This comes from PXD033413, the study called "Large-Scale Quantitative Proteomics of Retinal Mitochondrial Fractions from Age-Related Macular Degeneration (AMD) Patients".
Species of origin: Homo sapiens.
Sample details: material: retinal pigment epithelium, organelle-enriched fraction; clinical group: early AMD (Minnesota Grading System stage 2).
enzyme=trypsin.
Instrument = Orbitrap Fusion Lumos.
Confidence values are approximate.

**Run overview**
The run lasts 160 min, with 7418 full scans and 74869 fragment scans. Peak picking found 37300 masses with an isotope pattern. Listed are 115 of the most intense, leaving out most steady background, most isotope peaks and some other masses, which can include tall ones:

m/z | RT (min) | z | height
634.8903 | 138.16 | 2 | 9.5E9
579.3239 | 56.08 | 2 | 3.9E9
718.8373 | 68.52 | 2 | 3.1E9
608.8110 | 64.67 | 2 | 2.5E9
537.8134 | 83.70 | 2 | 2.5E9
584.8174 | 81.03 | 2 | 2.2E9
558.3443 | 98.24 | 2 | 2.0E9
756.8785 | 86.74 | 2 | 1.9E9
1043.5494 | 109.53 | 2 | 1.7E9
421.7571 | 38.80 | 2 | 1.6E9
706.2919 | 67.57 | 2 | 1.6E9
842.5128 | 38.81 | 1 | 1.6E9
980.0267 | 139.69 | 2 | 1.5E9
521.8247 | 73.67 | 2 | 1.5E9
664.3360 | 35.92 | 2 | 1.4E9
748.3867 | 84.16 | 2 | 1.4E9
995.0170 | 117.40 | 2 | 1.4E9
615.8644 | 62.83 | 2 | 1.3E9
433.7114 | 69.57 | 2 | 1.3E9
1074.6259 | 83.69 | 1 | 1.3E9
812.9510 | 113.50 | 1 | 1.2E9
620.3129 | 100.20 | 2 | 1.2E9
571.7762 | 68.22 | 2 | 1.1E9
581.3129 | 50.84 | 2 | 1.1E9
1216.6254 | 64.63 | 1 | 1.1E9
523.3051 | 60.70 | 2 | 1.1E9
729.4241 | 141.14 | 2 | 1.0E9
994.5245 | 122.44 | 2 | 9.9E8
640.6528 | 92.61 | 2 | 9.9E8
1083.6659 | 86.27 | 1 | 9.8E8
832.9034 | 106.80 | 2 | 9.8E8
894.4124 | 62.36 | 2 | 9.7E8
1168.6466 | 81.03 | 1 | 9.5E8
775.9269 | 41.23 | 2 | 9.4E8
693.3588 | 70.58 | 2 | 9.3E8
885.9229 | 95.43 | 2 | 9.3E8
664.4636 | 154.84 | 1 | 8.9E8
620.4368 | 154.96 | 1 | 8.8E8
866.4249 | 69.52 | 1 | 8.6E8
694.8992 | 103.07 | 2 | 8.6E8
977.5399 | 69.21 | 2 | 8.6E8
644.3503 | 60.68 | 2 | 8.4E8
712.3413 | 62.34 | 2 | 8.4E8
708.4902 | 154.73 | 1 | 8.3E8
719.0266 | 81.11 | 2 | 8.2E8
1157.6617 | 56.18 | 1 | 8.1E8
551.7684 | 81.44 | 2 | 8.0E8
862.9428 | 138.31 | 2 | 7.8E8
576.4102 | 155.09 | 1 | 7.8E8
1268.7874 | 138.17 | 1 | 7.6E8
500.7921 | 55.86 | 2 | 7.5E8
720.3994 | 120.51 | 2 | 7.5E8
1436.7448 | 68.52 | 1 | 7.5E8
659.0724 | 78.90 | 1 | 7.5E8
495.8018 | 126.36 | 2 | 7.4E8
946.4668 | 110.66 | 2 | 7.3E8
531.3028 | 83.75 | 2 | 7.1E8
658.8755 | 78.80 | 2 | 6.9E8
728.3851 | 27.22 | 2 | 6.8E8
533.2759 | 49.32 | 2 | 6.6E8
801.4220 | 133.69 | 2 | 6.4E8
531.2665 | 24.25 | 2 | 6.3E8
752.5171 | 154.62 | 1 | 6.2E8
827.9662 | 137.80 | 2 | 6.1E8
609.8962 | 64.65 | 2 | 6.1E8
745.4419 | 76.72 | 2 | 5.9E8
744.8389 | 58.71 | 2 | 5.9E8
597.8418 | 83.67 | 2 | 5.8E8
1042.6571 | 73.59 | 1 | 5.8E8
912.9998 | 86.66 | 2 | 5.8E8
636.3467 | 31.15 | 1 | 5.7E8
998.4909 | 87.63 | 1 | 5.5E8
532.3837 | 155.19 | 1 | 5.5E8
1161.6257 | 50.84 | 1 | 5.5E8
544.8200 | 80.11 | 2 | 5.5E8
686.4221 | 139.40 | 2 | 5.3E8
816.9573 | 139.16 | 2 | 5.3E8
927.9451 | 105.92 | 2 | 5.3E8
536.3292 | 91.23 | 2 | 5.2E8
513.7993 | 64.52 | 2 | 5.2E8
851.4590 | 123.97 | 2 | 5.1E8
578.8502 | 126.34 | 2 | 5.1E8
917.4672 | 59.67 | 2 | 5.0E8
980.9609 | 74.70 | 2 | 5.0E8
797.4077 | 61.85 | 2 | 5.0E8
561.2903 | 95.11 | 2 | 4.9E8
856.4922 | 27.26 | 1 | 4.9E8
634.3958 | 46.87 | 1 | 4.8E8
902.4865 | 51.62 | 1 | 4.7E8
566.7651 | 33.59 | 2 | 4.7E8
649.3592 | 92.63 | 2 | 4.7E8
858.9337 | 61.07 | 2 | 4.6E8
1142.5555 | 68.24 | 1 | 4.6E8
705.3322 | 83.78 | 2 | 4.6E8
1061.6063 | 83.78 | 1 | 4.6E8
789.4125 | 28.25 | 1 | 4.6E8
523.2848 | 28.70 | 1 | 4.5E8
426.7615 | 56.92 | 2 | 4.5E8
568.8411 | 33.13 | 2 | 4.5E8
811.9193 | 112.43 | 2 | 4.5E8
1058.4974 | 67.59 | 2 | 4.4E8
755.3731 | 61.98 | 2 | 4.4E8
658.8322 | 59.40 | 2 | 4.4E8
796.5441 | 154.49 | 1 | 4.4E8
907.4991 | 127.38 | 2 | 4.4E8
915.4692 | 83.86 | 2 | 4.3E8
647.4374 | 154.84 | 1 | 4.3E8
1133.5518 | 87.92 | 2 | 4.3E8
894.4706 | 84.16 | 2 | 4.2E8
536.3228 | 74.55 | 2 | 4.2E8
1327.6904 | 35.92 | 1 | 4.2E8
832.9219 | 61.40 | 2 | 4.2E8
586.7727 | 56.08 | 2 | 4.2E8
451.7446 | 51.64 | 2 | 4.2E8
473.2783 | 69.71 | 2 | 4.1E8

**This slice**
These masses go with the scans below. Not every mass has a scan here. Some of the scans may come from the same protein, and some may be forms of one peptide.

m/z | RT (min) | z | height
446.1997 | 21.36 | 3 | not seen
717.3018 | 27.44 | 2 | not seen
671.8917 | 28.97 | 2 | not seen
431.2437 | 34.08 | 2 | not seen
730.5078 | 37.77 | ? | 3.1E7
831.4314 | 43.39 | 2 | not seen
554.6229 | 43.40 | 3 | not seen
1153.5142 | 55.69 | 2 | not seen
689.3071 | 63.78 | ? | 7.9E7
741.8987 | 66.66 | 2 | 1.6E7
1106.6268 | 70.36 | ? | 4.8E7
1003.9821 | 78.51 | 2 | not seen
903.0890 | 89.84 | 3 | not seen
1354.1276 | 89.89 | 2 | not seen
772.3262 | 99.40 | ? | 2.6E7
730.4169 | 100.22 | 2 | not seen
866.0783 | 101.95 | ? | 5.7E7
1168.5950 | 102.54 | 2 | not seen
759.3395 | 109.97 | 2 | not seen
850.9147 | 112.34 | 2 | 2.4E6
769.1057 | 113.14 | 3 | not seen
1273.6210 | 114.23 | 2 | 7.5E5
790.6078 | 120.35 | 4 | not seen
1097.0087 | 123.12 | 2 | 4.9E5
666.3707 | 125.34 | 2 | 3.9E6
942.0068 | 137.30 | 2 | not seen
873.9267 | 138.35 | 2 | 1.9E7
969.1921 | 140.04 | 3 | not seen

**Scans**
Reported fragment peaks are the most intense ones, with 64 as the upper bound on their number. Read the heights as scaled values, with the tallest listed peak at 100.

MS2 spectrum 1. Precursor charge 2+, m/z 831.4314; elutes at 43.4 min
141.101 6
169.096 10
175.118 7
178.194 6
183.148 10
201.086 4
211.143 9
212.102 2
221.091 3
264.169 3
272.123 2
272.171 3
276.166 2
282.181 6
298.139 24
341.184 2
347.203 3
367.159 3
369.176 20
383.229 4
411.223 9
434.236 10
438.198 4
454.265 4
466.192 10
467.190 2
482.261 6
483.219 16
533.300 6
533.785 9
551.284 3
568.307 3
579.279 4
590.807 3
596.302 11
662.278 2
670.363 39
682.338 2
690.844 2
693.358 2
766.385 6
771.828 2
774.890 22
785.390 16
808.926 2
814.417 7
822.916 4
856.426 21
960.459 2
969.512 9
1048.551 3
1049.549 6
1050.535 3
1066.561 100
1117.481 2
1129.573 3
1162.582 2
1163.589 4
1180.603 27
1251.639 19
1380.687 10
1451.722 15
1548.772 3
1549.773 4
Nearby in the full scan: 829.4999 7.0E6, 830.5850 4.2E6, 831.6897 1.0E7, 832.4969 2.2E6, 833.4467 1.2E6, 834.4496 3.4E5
Sequence: IPAEANPLADHVSATR (99%)
Source protein: E3 ubiquitin-protein ligase MARCHF5 (MARCHF5, Q9NX47)
What each peak is: 141.101 is int(PA-CO) | 169.096 is int(PA) | 175.118 is y1 | 183.148 is a2 | 201.086 is int(AE) | 211.143 is b2 | 212.102 is int(NP) | 264.169 is b3-H2O | 272.123 is int(AEA) | 276.166 is y2 | 282.181 is b3 | 298.139 is int(PAE) | 347.203 is y3 | 369.176 is int(PAEA) | 383.229 is a4 | 411.223 is b4 | 434.236 is y4 | 454.265 is a5 | 482.261 is b5 | 483.219 is int(PAEAN) | 533.300 is y5 | 533.785 is y10 2+ | 568.307 is a6 | 579.279 is b6-NH3 | 590.807 is y11 2+ | 596.302 is b6 | 670.363 is y6 | 682.338 is y13-NH3 2+ | 690.844 is y13 2+ | 693.358 is b7 | 766.385 is y15-NH3 2+ | 774.890 is y15 2+ | 785.390 is y7 | 822.916 is p-NH3 2+ | 856.426 is y8 | 969.512 is y9 | 1048.551 is y10-H2O | 1066.561 is y10 | 1129.573 is b11 | 1163.589 is y11-NH3 | 1180.603 is y11 | 1251.639 is y12 | 1380.687 is y13 | 1451.722 is y14 | 1548.772 is y15 | 1549.773 is y15 isotope

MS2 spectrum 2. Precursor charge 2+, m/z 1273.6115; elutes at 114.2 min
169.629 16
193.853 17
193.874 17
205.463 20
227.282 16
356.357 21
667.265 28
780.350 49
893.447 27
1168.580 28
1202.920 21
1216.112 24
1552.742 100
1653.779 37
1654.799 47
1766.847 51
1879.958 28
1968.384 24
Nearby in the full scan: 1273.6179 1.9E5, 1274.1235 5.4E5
Sequence: DPSETHILTPASEPVFYQVMER (90%)
Source protein: Arylsulfatase L (ARSL, P51690)
What each peak is: 667.265 is b6 | 780.350 is b7 | 1168.580 is y9 | 1552.742 is y13 | 1653.779 is y14 | 1879.958 is y16

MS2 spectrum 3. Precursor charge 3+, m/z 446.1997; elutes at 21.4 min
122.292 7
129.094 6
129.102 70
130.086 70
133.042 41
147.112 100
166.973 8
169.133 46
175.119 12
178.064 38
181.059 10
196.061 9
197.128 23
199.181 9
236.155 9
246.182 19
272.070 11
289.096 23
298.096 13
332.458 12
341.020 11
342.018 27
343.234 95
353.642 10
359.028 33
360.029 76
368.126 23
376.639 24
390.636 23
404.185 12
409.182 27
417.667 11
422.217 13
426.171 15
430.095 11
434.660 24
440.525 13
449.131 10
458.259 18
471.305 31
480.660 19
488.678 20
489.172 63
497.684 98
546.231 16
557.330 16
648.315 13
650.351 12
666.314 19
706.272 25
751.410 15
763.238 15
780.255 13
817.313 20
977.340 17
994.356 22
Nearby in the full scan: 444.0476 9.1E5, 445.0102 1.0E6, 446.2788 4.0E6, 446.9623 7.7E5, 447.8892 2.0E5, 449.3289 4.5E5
Sequence: C[Carbamidomethyl]QC[Carbamidomethyl]HGHVDPVK (99%)
Source protein: Multiple epidermal growth factor-like domains protein 9 (MEGF9, Q9H1U4)
What each peak is: 129.102 is y1-H2O | 130.086 is y1-NH3 | 133.042 is a1 | 147.112 is y1 | 169.133 is int(PV-CO) | 197.128 is int(PV) | 246.182 is y2 | 272.070 is b2-NH3 | 289.096 is b2 | 298.096 is int(C[Carbamidomethyl]H) | 343.234 is y3 | 390.636 is b6 2+ | 409.182 is int(GHVD) | 440.525 is p-NH3 3+ | 449.131 is b3 | 458.259 is y4 | 488.678 is b8-H2O 2+ | 489.172 is b8-NH3 2+ | 497.684 is b8 2+ | 557.330 is y5 | 751.410 is y7 | 763.238 is b6-NH3 | 780.255 is b6 | 977.340 is b8-NH3 | 994.356 is b8

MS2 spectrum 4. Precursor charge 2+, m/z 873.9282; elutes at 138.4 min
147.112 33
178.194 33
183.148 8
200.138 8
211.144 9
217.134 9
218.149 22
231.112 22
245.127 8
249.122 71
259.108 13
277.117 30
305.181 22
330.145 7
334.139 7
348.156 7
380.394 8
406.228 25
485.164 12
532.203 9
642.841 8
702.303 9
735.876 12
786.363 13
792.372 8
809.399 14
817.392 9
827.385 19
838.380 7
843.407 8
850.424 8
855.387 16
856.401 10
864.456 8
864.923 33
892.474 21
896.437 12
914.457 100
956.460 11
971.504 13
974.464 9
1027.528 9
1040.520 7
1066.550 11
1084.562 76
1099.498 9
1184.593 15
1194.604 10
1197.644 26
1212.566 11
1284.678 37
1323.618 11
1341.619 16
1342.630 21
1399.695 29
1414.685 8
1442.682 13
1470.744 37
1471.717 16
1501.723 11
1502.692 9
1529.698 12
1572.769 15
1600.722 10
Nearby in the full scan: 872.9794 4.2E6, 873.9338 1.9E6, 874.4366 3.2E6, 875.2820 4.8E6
Sequence: EFADSLGIPFLETSAK + a sodium ion in place of a proton (+21.982 Da) (site open) (90%)
Source protein: Ras-related protein Rab-1A (RAB1A, P62820) (or a close relative)
What each peak is: 147.112 is y1 | 183.148 is int(IP-CO) | 200.138 is y2-H2O | 211.144 is int(IP) | 217.134 is int(PF-CO) | 218.149 is y2 | 245.127 is int(PF) | 249.122 is a2 | 259.108 is b2-H2O | 277.117 is b2 | 305.181 is y3 | 330.145 is b3-H2O | 334.139 is int(FAD) | 348.156 is b3 | 406.228 is y4 | 532.203 is b5-H2O | 642.841 is y12 2+ | 702.303 is b7-H2O | 735.876 is y14 2+ | 809.399 is y15 2+ | 817.392 is y7 | 864.923 is p-H2O 2+ | 896.437 is y8-H2O | 914.457 is y8 | 1027.528 is y9 | 1066.550 is y10-H2O | 1084.562 is y10 | 1197.644 is y11 | 1284.678 is y12 | 1323.618 is b12-H2O | 1341.619 is b12 | 1342.630 is b12 isotope | 1399.695 is y13 | 1414.685 is a13 | 1442.682 is b13 | 1470.744 is y14 | 1529.698 is b14 | 1600.722 is b15

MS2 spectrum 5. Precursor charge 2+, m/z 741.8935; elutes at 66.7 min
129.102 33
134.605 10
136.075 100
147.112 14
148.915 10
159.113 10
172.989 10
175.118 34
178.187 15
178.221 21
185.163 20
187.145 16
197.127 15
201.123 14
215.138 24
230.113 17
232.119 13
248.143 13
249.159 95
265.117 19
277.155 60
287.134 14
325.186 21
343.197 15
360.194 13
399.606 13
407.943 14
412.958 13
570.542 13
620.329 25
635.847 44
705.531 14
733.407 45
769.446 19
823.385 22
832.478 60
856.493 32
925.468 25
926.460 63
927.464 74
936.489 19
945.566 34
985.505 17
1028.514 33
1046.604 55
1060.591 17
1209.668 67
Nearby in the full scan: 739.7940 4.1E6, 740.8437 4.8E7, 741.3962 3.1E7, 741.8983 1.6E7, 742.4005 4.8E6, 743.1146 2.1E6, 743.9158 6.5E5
Sequence: none found

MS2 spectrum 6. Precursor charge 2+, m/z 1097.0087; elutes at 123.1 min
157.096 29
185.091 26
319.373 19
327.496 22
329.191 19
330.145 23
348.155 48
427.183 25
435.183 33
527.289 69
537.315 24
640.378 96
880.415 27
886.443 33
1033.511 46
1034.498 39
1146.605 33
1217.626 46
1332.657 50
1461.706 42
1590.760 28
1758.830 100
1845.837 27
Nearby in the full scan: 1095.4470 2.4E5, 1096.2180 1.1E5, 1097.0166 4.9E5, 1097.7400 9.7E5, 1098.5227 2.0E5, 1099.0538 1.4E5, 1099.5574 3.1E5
Sequence: SPYSPAEEDALFMDLPTGPR (99%)
Source protein: Pleckstrin homology domain-containing family A member 7 (PLEKHA7, Q6IQ23)
What each peak is: 157.096 is a2 | 185.091 is b2 | 329.191 is y3 | 330.145 is b3-H2O | 348.155 is b3 | 427.183 is int(PAEE) | 435.183 is b4 | 527.289 is y5 | 640.378 is y6 | 886.443 is y8 | 1033.511 is y9 | 1146.605 is y10 | 1217.626 is y11 | 1332.657 is y12 | 1461.706 is y13 | 1590.760 is y14 | 1758.830 is y16 | 1845.837 is y17

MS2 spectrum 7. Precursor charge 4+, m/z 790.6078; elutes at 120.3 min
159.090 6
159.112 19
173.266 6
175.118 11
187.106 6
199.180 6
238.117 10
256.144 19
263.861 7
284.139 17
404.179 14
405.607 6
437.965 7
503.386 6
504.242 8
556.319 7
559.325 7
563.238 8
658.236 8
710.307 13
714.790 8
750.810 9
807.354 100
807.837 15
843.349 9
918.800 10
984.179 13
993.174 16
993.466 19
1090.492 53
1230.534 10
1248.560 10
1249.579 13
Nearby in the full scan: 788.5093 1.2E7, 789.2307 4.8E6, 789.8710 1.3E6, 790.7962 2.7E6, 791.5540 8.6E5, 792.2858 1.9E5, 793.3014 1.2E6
Sequence: SVC[Carbamidomethyl]QEAEHQC[Carbamidomethyl]QSGLALLGTPWPFNC[Carbamidomethyl]NR (90%)
Source protein: Membrane frizzled-related protein (MFRP, Q9BY79)
What each peak is: 159.090 is immonium W | 159.112 is a2 | 175.118 is y1 | 187.106 is b2 | 256.144 is int(PW-CO) | 284.139 is int(PW) | 404.179 is y6 2+ | 563.238 is y4 | 710.307 is y5 | 807.354 is y6 | 807.837 is b14 2+ | 843.349 is b15 2+ | 1090.492 is y8 | 1230.534 is y10-H2O | 1248.560 is y10

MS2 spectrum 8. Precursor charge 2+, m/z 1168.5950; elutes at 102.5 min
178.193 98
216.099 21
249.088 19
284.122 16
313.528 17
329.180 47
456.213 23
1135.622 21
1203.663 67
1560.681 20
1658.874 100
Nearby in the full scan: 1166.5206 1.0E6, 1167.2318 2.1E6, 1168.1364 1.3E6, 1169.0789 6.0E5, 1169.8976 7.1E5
Sequence: TNLYWPGTAEPLLVSSPEHPK (60%) or something unlisted (40%)
Source protein: N-sulphoglucosamine sulphohydrolase (SGSH, P51688), if the peptide is right
What each peak is: 216.099 is b2 | 329.180 is b3 | 1203.663 is y11 | 1658.874 is y16

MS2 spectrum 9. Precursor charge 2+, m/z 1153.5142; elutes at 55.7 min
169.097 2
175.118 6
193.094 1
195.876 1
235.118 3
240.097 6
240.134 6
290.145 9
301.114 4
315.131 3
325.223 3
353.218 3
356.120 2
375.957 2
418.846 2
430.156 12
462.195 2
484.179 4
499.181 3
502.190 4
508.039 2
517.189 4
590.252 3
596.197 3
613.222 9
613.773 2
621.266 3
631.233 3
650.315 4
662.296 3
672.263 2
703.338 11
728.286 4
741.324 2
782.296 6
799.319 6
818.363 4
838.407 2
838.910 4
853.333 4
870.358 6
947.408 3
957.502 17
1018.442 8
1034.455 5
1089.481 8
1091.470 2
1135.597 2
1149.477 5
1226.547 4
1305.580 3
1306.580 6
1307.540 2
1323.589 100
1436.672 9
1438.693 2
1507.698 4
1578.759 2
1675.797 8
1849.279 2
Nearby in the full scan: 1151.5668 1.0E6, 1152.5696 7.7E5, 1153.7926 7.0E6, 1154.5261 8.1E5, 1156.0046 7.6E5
Sequence: [Acetyl]-SQGDSNPAAIPHAAEDIQGDDR (99%)
Source protein: Platelet-activating factor acetylhydrolase IB subunit alpha2 (PAFAH1B2, P68402)
What each peak is: 169.097 is int(PA) | 175.118 is y1 | 235.118 is int(PH) | 240.097 is b2-H2O | 240.134 is int(PAA) | 290.145 is y2 | 301.114 is int(QGD) | 315.131 is b3 | 353.218 is int(PAAI) | 430.156 is b4 | 462.195 is y4 | 499.181 is b5-H2O | 517.189 is b5 | 590.252 is y5 | 613.222 is b6-H2O | 613.773 is y11 2+ | 621.266 is int(PHAAED) | 631.233 is b6 | 662.296 is y12 2+ | 703.338 is y6 | 728.286 is b7 | 782.296 is b8-NH3 | 799.319 is b8 | 818.363 is y7 | 838.407 is y16 2+ | 838.910 is y16 2+ isotope | 853.333 is b9-NH3 | 870.358 is b9 | 947.408 is y8 | 1018.442 is y9 | 1089.481 is y10 | 1226.547 is y11 | 1305.580 is y12-H2O | 1306.580 is y12-NH3 | 1323.589 is y12 | 1436.672 is y13 | 1507.698 is y14 | 1578.759 is y15 | 1675.797 is y16

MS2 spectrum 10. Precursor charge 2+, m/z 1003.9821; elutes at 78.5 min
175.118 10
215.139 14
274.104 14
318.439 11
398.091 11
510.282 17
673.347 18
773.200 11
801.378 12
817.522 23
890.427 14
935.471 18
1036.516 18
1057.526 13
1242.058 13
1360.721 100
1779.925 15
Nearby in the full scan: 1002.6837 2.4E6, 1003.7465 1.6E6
Sequence: ASDIMEPNLTYVYPHTR (90%)
Source protein: H(+)/Cl(-) exchange transporter 6 (CLCN6, P51797)
What each peak is: 175.118 is y1 | 215.139 is int(LT) | 274.104 is b3 | 510.282 is y4 | 673.347 is y5 | 935.471 is y7 | 1036.516 is y8 | 1360.721 is y11

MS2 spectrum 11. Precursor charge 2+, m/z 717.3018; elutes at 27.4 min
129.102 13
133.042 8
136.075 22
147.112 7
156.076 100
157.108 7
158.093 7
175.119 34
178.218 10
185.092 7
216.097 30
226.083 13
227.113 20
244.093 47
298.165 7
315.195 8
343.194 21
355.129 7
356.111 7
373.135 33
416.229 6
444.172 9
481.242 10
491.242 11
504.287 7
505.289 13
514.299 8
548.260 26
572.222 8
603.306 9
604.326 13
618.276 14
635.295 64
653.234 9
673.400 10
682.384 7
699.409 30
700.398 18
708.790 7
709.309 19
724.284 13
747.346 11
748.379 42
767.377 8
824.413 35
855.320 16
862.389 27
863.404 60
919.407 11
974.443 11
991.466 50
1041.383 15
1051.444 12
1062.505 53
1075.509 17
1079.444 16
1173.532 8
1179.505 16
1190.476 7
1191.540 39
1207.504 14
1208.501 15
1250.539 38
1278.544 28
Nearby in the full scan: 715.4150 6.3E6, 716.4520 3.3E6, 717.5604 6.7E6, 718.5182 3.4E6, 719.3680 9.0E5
Sequence: RWPYGSDGC[Carbamidomethyl]QAH (99%)
Source protein: RPE-retinal G protein-coupled receptor (RGR, P47804)
What each peak is: 133.042 is immonium C(cam) | 136.075 is immonium Y | 156.076 is y1 | 227.113 is y2 | 315.195 is a2 | 343.194 is b2 | 572.222 is y5 | 603.306 is b4 | 708.790 is p-NH3 2+ | 747.346 is b6 | 862.389 is b7 | 919.407 is b8 | 1051.444 is a9 | 1079.444 is b9 | 1179.505 is a10 | 1190.476 is b10-NH3 | 1207.504 is b10 | 1208.501 is b10 isotope | 1250.539 is a11 | 1278.544 is b11

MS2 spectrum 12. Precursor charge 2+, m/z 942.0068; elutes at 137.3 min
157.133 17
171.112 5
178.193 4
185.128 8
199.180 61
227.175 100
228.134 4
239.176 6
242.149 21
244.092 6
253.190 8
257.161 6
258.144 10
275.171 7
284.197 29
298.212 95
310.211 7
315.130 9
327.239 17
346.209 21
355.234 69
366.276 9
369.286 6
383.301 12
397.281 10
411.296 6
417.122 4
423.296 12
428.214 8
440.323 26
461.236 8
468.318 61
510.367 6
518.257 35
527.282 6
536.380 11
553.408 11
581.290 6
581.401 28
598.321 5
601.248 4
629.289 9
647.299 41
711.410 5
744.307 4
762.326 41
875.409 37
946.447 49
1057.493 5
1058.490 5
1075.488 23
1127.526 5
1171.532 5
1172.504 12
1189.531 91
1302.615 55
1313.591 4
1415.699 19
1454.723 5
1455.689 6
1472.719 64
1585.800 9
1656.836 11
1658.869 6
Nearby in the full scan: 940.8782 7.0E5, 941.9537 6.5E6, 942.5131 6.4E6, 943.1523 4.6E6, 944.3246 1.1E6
Sequence: ILAIGLINEALDEGDAQK (99%)
Source protein: Ras GTPase-activating-like protein IQGAP1 (IQGAP1, P46940)
What each peak is: 157.133 is int(LA-CO) | 171.112 is int(IG) | 185.128 is int(LA) | 199.180 is a2 | 227.175 is b2 | 228.134 is int(IN) | 242.149 is int(AIG) | 244.092 is int(NE) | 257.161 is y2-H2O | 258.144 is y2-NH3 | 275.171 is y2 | 284.197 is int(IGL) | 298.212 is b3 | 315.130 is int(NEA) | 346.209 is y3 | 355.234 is int(LAIG) | 383.301 is a4 | 397.281 is int(IGLI) | 411.296 is b4 | 417.122 is int(DEGD) | 428.214 is int(INEA) | 440.323 is a5 | 461.236 is y4 | 468.318 is b5 | 518.257 is y5 | 553.408 is a6 | 581.401 is b6 | 629.289 is y6-H2O | 647.299 is y6 | 762.326 is y7 | 875.409 is y8 | 946.447 is y9 | 1075.488 is y10 | 1172.504 is y11-NH3 | 1189.531 is y11 | 1302.615 is y12 | 1415.699 is y13 | 1454.723 is y14-H2O | 1455.689 is y14-NH3 | 1472.719 is y14 | 1585.800 is y15 | 1656.836 is y16

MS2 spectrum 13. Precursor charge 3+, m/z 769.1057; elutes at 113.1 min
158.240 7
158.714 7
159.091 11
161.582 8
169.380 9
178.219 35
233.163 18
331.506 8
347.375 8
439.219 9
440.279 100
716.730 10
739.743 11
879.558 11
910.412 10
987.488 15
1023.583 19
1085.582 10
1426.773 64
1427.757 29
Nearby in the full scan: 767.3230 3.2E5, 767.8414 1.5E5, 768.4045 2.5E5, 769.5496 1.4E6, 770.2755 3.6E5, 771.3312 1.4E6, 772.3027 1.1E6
Sequence: LLTLVVTDLVDEDLVLNHRK (60%) or something unlisted (40%)
Source protein: Transmembrane protein 180 (MFSD13A, Q14CX5), if the peptide is right
What each peak is: 440.279 is y3 | 879.558 is y7 | 1426.773 is b13

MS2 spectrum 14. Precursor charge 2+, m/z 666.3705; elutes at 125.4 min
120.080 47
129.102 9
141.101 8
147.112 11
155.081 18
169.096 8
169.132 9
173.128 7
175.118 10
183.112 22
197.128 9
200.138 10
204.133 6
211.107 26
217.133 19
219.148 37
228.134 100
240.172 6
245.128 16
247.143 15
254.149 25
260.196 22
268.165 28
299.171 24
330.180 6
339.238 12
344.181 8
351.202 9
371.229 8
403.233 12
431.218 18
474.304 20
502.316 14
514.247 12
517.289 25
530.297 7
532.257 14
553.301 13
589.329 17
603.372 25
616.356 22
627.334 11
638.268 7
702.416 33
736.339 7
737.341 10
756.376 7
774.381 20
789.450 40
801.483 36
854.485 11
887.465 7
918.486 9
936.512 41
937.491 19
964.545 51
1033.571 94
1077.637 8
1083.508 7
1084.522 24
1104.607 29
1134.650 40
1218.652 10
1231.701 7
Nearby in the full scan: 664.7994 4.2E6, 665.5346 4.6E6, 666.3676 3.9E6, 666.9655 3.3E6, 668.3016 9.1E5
Sequence: LNAPFWTIELK (99%)
Source protein: Multiple epidermal growth factor-like domains protein 9 (MEGF9, Q9H1U4)
What each peak is: 120.080 is immonium F | 129.102 is y1-H2O | 141.101 is int(AP-CO) | 147.112 is y1 | 169.096 is int(AP) | 200.138 is a2 | 211.107 is b2-NH3 | 217.133 is int(PF-CO) | 228.134 is b2 | 245.128 is int(PF) | 260.196 is y2 | 299.171 is b3 | 344.181 is int(TIE) | 371.229 is y3-H2O | 517.289 is y8 2+ | 532.257 is int(PFWT) | 603.372 is y5 | 774.381 is int(PFWTIE) | 789.450 is y6 | 936.512 is y7 | 1033.571 is y8 | 1104.607 is y9 | 1218.652 is y10

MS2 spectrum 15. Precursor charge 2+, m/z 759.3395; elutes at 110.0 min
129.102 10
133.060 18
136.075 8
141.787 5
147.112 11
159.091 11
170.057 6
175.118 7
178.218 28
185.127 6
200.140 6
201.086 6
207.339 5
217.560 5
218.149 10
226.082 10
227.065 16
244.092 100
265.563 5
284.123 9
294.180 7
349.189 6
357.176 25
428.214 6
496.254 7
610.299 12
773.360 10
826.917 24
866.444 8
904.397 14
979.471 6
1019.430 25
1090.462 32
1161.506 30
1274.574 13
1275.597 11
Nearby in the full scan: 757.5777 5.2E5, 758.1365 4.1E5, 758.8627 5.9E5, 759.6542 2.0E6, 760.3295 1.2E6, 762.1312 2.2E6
Sequence: DQLAADMYNFMAK (99%)
Source protein: Rho GTPase-activating protein 17 (ARHGAP17, Q68EM7)
What each peak is: 129.102 is y1-H2O | 136.075 is immonium Y | 147.112 is y1 | 185.127 is int(LA) | 200.140 is y2-H2O | 218.149 is y2 | 226.082 is b2-H2O | 227.065 is b2-NH3 | 244.092 is b2 | 349.189 is y3 | 357.176 is b3 | 428.214 is b4 | 496.254 is y4 | 610.299 is y5 | 773.360 is y6 | 904.397 is y7 | 1019.430 is y8 | 1090.462 is y9 | 1161.506 is y10 | 1274.574 is y11

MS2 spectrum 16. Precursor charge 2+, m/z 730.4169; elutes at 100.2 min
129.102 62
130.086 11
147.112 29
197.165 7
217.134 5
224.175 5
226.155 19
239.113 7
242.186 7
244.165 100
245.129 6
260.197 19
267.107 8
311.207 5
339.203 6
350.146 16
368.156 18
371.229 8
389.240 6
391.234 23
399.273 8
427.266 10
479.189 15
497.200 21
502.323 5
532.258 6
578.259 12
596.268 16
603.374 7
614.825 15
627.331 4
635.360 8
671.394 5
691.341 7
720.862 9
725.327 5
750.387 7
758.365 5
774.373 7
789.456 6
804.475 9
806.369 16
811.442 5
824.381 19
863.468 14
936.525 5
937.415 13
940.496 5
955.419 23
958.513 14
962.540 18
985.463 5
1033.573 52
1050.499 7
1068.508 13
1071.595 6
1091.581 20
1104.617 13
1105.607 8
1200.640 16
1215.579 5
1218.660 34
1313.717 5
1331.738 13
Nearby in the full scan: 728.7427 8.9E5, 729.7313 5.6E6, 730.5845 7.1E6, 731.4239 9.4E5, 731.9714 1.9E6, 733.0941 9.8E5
Against scan 14, this peptide measures about 128.09 Da heavier. The peaks in common include scan 14's y1, y2, y5, y6, y7, y8, y9 and y10. Shifted by that mass: scan 14's b3 to 427.266 (b4 here).
Sequence: KLNAPFWTIELK (99%)
Source protein: Multiple epidermal growth factor-like domains protein 9 (MEGF9, Q9H1U4)
What each peak is: 129.102 is y1-H2O | 130.086 is y1-NH3 | 147.112 is y1 | 224.175 is b2-H2O | 242.186 is b2 | 260.197 is y2 | 339.203 is b3-NH3 | 371.229 is y3-H2O | 389.240 is y3 | 399.273 is a4 | 427.266 is b4 | 502.323 is y4 | 532.258 is int(PFWT) | 603.374 is y5 | 671.394 is b6 | 789.456 is y6 | 936.525 is y7 | 940.496 is b8-H2O | 958.513 is b8 | 1033.573 is y8 | 1071.595 is b9 | 1104.617 is y9 | 1200.640 is b10 | 1218.660 is y10 | 1313.717 is b11 | 1331.738 is y11
Probably co-isolated: ETHEVLDMLFPK [z=2] - 244.165 is y2 | 368.156 is b3 | 391.234 is y3 | 497.200 is b4 | 596.268 is b5 | 635.360 is y5 | 750.387 is y6 | 824.381 is b7 | 863.468 is y7 | 955.419 is b8 | 962.540 is y8 | 1068.508 is b9 | 1091.581 is y9 | 1215.579 is b10

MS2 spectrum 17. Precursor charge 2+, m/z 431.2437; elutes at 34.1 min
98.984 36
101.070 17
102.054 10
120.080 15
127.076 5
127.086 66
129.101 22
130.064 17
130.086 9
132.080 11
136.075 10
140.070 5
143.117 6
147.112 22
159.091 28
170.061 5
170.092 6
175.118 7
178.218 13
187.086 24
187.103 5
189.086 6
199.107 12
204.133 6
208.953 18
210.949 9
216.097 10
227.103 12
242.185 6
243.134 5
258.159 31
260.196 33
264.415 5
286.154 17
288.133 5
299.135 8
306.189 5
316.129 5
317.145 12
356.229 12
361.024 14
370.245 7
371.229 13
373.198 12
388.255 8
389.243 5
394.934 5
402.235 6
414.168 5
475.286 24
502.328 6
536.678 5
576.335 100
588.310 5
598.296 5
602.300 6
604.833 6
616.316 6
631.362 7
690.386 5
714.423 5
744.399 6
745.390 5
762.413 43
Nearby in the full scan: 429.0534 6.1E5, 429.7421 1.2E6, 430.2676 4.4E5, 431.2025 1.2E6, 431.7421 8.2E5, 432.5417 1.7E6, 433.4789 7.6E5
Sequence: VWTSQLK (99%)
Source protein: 6-phosphofructo-2-kinase/fructose-2,6-bisphosphatase 2 (PFKFB2, O60825) (or a close relative)
What each peak is: 101.070 is immonium Q | 129.101 is y1-H2O | 130.086 is y1-NH3 | 147.112 is y1 | 159.091 is immonium W | 189.086 is int(TS) | 216.097 is int(SQ) | 242.185 is y2-H2O | 258.159 is a2 | 260.196 is y2 | 286.154 is b2 | 288.133 is int(WT) | 299.135 is int(TSQ-H2O) | 317.145 is int(TSQ) | 370.245 is y3-H2O | 371.229 is y3-NH3 | 373.198 is y6-NH3 2+ | 388.255 is y3 | 475.286 is y4 | 576.335 is y5 | 744.399 is y6-H2O | 745.390 is y6-NH3 | 762.413 is y6

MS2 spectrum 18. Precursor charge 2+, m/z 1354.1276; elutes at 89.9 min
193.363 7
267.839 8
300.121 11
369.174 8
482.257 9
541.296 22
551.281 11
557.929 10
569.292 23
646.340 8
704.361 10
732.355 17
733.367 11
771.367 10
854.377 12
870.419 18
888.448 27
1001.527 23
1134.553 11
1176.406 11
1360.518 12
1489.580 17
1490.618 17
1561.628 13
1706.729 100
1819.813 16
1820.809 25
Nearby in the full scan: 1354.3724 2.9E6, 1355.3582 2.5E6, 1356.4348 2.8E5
Sequence: SPDVGLYGVIPEC[Carbamidomethyl]GETYHSDLAEAK (90%)
Source protein: Ras GTPase-activating-like protein IQGAP1 (IQGAP1, P46940)
What each peak is: 300.121 is b3 | 369.174 is int(PDVG) | 482.257 is int(PDVGL) | 541.296 is a6 | 551.281 is b6-H2O | 569.292 is b6 | 646.340 is y6 | 704.361 is a7 | 732.355 is b7 | 733.367 is y7 | 771.367 is b8-H2O | 888.448 is b9 | 1001.527 is b10 | 1706.729 is y15 | 1819.813 is y16 | 1820.809 is y16 isotope

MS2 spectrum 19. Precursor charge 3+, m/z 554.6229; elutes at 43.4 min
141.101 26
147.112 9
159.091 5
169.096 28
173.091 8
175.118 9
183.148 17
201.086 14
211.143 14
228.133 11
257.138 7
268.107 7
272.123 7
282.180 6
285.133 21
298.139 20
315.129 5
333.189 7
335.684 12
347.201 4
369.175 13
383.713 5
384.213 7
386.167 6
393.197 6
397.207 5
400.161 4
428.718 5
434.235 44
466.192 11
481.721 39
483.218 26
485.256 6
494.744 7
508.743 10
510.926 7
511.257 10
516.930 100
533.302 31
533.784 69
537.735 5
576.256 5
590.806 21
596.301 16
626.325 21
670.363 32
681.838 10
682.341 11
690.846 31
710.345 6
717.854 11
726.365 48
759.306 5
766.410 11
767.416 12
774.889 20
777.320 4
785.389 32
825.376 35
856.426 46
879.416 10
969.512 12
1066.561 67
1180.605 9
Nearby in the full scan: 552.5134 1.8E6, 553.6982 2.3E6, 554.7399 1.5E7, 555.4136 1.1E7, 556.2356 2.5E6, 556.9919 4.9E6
Same neutral mass as scan 1, at another charge and at about the same time. The peaks in common include scan 1's y8, y9, y10, y10 2+, y11, y11 2+, y13 2+ and y15 2+.
Sequence: IPAEANPLADHVSATR (99%)
Source protein: E3 ubiquitin-protein ligase MARCHF5 (MARCHF5, Q9NX47)
What each peak is: 141.101 is int(PA-CO) | 169.096 is int(PA) | 173.091 is int(AT) | 175.118 is y1 | 183.148 is a2 | 201.086 is int(AE) | 211.143 is b2 | 272.123 is int(AEA) | 282.180 is b3 | 298.139 is int(PAE) | 315.129 is int(EAN) | 335.684 is y6 2+ | 347.201 is y3 | 369.175 is int(PAEA) | 386.167 is int(AEAN) | 393.197 is y7 2+ | 397.207 is int(PLAD) | 428.718 is y8 2+ | 434.235 is y4 | 483.218 is int(PAEAN) | 485.256 is y9 2+ | 516.930 is y15 3+ | 533.302 is y5 | 533.784 is y10 2+ | 590.806 is y11 2+ | 596.301 is b6 | 626.325 is y12 2+ | 670.363 is y6 | 681.838 is y13-H2O 2+ | 682.341 is y13-H2O 2+ isotope | 690.846 is y13 2+ | 717.854 is y14-NH3 2+ | 726.365 is y14 2+ | 774.889 is y15 2+ | 785.389 is y7 | 856.426 is y8 | 969.512 is y9 | 1066.561 is y10 | 1180.605 is y11
Probably co-isolated: FHDFETWK [z=2] - 147.112 is y1 | 285.133 is b2 | 333.189 is y2 | 400.161 is b3 | 710.345 is y5 | 777.320 is b6 | 825.376 is y6

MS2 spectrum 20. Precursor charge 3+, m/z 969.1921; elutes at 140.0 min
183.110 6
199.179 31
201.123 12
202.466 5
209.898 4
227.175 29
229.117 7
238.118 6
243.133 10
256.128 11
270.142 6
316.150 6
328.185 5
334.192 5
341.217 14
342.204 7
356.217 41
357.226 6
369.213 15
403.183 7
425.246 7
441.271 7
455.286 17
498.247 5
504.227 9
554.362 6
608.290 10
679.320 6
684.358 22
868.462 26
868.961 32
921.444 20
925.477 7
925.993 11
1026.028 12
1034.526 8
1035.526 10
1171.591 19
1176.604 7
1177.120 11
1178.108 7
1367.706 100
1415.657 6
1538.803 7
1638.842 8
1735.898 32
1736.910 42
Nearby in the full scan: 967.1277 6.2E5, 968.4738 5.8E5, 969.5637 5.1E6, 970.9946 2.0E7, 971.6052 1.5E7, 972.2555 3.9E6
Sequence: LLEVVTSISDIPTGIPVHLELASMTNR (99%)
Source protein: ADP-dependent glucokinase (ADPGK, Q9BRR6)
What each peak is: 183.110 is int(VT-H2O) | 199.179 is a2 | 201.123 is int(VT) | 227.175 is b2 | 229.117 is int(EV) | 238.118 is int(PTG-H2O) | 243.133 is int(LE) | 256.128 is int(PTG) | 316.150 is int(ISD) | 328.185 is int(EVV) | 342.204 is int(LEV) | 356.217 is b3 | 369.213 is int(IPTG) | 403.183 is int(SISD) | 441.271 is int(LEVV) | 455.286 is b4 | 504.227 is y4-NH3 | 554.362 is b5 | 608.290 is y5 | 679.320 is y6 | 684.358 is y12 2+ | 868.462 is y16 2+ | 868.961 is y16 2+ isotope | 921.444 is y8 | 1026.028 is y19 2+ | 1034.526 is y9 | 1035.526 is y9 isotope | 1171.591 is y10 | 1176.604 is y22 2+ | 1367.706 is y12 | 1638.842 is y15 | 1735.898 is y16 | 1736.910 is y16 isotope

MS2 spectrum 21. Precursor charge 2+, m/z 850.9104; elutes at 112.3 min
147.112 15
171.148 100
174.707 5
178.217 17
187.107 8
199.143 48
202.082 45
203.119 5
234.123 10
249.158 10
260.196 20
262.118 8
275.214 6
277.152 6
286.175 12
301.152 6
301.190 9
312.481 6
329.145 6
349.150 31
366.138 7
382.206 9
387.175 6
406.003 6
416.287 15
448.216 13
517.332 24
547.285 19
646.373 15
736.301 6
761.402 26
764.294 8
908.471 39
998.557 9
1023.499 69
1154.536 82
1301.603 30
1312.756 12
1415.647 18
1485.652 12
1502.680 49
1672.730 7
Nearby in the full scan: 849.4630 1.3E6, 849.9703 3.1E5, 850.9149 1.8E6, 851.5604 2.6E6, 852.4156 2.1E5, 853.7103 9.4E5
Sequence: VVSNFMDFDETGVLK (99%)
Source protein: Cytosolic 5'-nucleotidase 3A (NT5C3A, Q9H0P0)
What each peak is: 147.112 is y1 | 171.148 is a2 | 187.107 is int(VS) | 199.143 is b2 | 202.082 is int(SN) | 234.123 is int(NF-CO) | 260.196 is y2 | 262.118 is int(NF) | 286.175 is b3 | 301.152 is int(VSN) | 349.150 is int(SNF) | 382.206 is b4-H2O | 416.287 is y4 | 448.216 is int(VSNF) | 517.332 is y5 | 547.285 is b5 | 646.373 is y6 | 761.402 is y7 | 908.471 is y8 | 1023.499 is y9 | 1154.536 is y10 | 1301.603 is y11 | 1415.647 is y12 | 1485.652 is y13-NH3 | 1502.680 is y13

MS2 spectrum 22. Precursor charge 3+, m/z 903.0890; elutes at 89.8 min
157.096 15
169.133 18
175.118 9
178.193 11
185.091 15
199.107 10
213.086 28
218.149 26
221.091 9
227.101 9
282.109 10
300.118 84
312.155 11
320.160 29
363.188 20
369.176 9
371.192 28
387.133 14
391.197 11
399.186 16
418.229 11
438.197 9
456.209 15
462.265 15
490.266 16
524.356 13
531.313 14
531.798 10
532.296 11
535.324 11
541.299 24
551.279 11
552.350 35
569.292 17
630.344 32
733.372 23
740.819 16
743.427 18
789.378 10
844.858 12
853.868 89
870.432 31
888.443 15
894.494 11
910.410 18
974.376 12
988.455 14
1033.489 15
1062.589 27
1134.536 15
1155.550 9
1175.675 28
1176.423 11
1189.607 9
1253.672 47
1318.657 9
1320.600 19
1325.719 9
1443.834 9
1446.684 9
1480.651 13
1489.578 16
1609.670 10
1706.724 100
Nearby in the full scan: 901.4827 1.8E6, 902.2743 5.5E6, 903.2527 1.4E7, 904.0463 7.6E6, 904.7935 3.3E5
The same neutral mass as scan 18, at another charge and at about the same time. Shared peaks include scan 18's b3, b6, b9, y7 and y15.
Sequence: SPDVGLYGVIPEC[Carbamidomethyl]GETYHSDLAEAK (99%)
Source protein: Ras GTPase-activating-like protein IQGAP1 (IQGAP1, P46940)
What each peak is: 157.096 is a2 | 185.091 is b2 | 199.107 is int(PE-CO) | 213.086 is int(PD) | 218.149 is y2 | 221.091 is int(YG) | 227.101 is int(PE) | 282.109 is b3-H2O | 300.118 is b3 | 312.155 is int(PDV) | 320.160 is int(YGV) | 369.176 is int(PDVG) | 371.192 is a4 | 387.133 is int(PEC[Carbamidomethyl]) | 391.197 is int(GLYG) | 399.186 is b4 | 418.229 is y4 | 438.197 is b5-H2O | 456.209 is b5 | 531.313 is y5 | 541.299 is a6 | 551.279 is b6-H2O | 569.292 is b6 | 733.372 is y7 | 740.819 is y13 2+ | 789.378 is b8 | 844.858 is y15-H2O 2+ | 853.868 is y15 2+ | 870.432 is y8 | 888.443 is b9 | 910.410 is y16 2+ | 988.455 is y18 2+ | 1033.489 is y9 | 1134.536 is y10 | 1320.600 is y12 | 1480.651 is y13 | 1609.670 is y14 | 1706.724 is y15

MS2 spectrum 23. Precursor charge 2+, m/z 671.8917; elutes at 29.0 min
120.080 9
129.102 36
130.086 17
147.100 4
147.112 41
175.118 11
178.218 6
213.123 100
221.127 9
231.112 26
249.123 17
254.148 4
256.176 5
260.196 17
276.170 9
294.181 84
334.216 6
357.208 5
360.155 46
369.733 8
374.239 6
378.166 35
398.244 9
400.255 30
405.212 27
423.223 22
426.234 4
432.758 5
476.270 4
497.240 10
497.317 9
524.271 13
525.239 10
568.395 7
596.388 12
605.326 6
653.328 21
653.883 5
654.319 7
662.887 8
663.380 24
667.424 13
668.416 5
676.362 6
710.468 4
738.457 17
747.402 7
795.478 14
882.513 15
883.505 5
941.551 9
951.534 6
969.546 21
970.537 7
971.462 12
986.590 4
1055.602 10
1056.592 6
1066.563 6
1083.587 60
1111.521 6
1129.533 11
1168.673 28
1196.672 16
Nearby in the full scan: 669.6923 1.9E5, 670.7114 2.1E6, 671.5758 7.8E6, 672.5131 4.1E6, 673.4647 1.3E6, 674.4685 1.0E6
Sequence: RVIQVAAGSSNLK (99%)
Source protein: Aldehyde dehydrogenase, mitochondrial (ALDH2, P05091)
What each peak is: 129.102 is y1-H2O | 130.086 is y1-NH3 | 147.112 is y1 | 256.176 is b2 | 260.196 is y2 | 334.216 is b6 2+ | 357.208 is y3-NH3 | 369.733 is b7 2+ | 374.239 is y3 | 398.244 is b8 2+ | 432.758 is b9-H2O 2+ | 476.270 is b10-H2O 2+ | 497.317 is b4 | 568.395 is a5 | 596.388 is b5 | 605.326 is y6 | 662.887 is p-H2O 2+ | 663.380 is p-NH3 2+ | 667.424 is b6 | 676.362 is y7 | 710.468 is a7 | 738.457 is b7 | 747.402 is y8 | 795.478 is b8 | 882.513 is b9 | 941.551 is a10 | 951.534 is b10-H2O | 969.546 is b10 | 1066.563 is b11-NH3 | 1083.587 is b11 | 1168.673 is y12-H2O | 1196.672 is b12

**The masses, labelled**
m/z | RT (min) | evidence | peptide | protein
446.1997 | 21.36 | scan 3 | C[Carbamidomethyl]QC[Carbamidomethyl]HGHVDPVK | MEGF9
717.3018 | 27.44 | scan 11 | RWPYGSDGC[Carbamidomethyl]QAH | RGR
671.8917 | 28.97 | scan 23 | RVIQVAAGSSNLK | ALDH2
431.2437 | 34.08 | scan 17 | VWTSQLK | PFKFB2 (or a close relative)
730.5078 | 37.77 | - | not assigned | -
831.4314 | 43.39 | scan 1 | IPAEANPLADHVSATR | MARCHF5
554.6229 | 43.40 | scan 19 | IPAEANPLADHVSATR | MARCHF5
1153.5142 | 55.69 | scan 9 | [Acetyl]-SQGDSNPAAIPHAAEDIQGDDR | PAFAH1B2
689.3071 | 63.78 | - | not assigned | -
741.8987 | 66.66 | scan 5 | not assigned | -
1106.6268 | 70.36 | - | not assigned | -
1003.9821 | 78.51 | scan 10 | ASDIMEPNLTYVYPHTR | CLCN6
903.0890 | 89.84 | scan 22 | SPDVGLYGVIPEC[Carbamidomethyl]GETYHSDLAEAK | IQGAP1
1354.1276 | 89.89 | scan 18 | SPDVGLYGVIPEC[Carbamidomethyl]GETYHSDLAEAK | IQGAP1
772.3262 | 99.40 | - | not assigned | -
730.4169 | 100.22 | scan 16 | KLNAPFWTIELK | MEGF9
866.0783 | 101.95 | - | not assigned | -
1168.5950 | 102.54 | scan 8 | TNLYWPGTAEPLLVSSPEHPK (uncertain) | SGSH, if the peptide is right
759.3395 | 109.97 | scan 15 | DQLAADMYNFMAK | ARHGAP17
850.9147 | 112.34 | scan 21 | VVSNFMDFDETGVLK | NT5C3A
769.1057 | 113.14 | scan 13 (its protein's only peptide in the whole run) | LLTLVVTDLVDEDLVLNHRK (uncertain) | MFSD13A, if the peptide is right (rests on one peptide)
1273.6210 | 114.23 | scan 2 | DPSETHILTPASEPVFYQVMER | ARSL
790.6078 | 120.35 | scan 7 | SVC[Carbamidomethyl]QEAEHQC[Carbamidomethyl]QSGLALLGTPWPFNC[Carbamidomethyl]NR | MFRP
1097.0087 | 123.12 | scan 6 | SPYSPAEEDALFMDLPTGPR | PLEKHA7
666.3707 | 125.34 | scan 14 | LNAPFWTIELK | MEGF9
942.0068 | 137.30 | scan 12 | ILAIGLINEALDEGDAQK | IQGAP1
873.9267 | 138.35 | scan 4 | EFADSLGIPFLETSAK and a sodium ion in place of a proton (+21.982 Da), position not fixed by the fragments | RAB1A (or a close relative)
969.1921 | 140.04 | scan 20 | LLEVVTSISDIPTGIPVHLELASMTNR | ADPGK

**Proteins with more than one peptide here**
- Scans 3, 14 and 16: 3 peptides of Multiple epidermal growth factor-like domains protein 9 (MEGF9, Q9H1U4). These scans cover residues 400-410 and 545-556 of its 602 residues.
- Scans 12, 18 and 22: 2 peptides of Ras GTPase-activating-like protein IQGAP1 (IQGAP1, P46940). These scans cover residues 539-556 and 648-672 of its 1657 residues.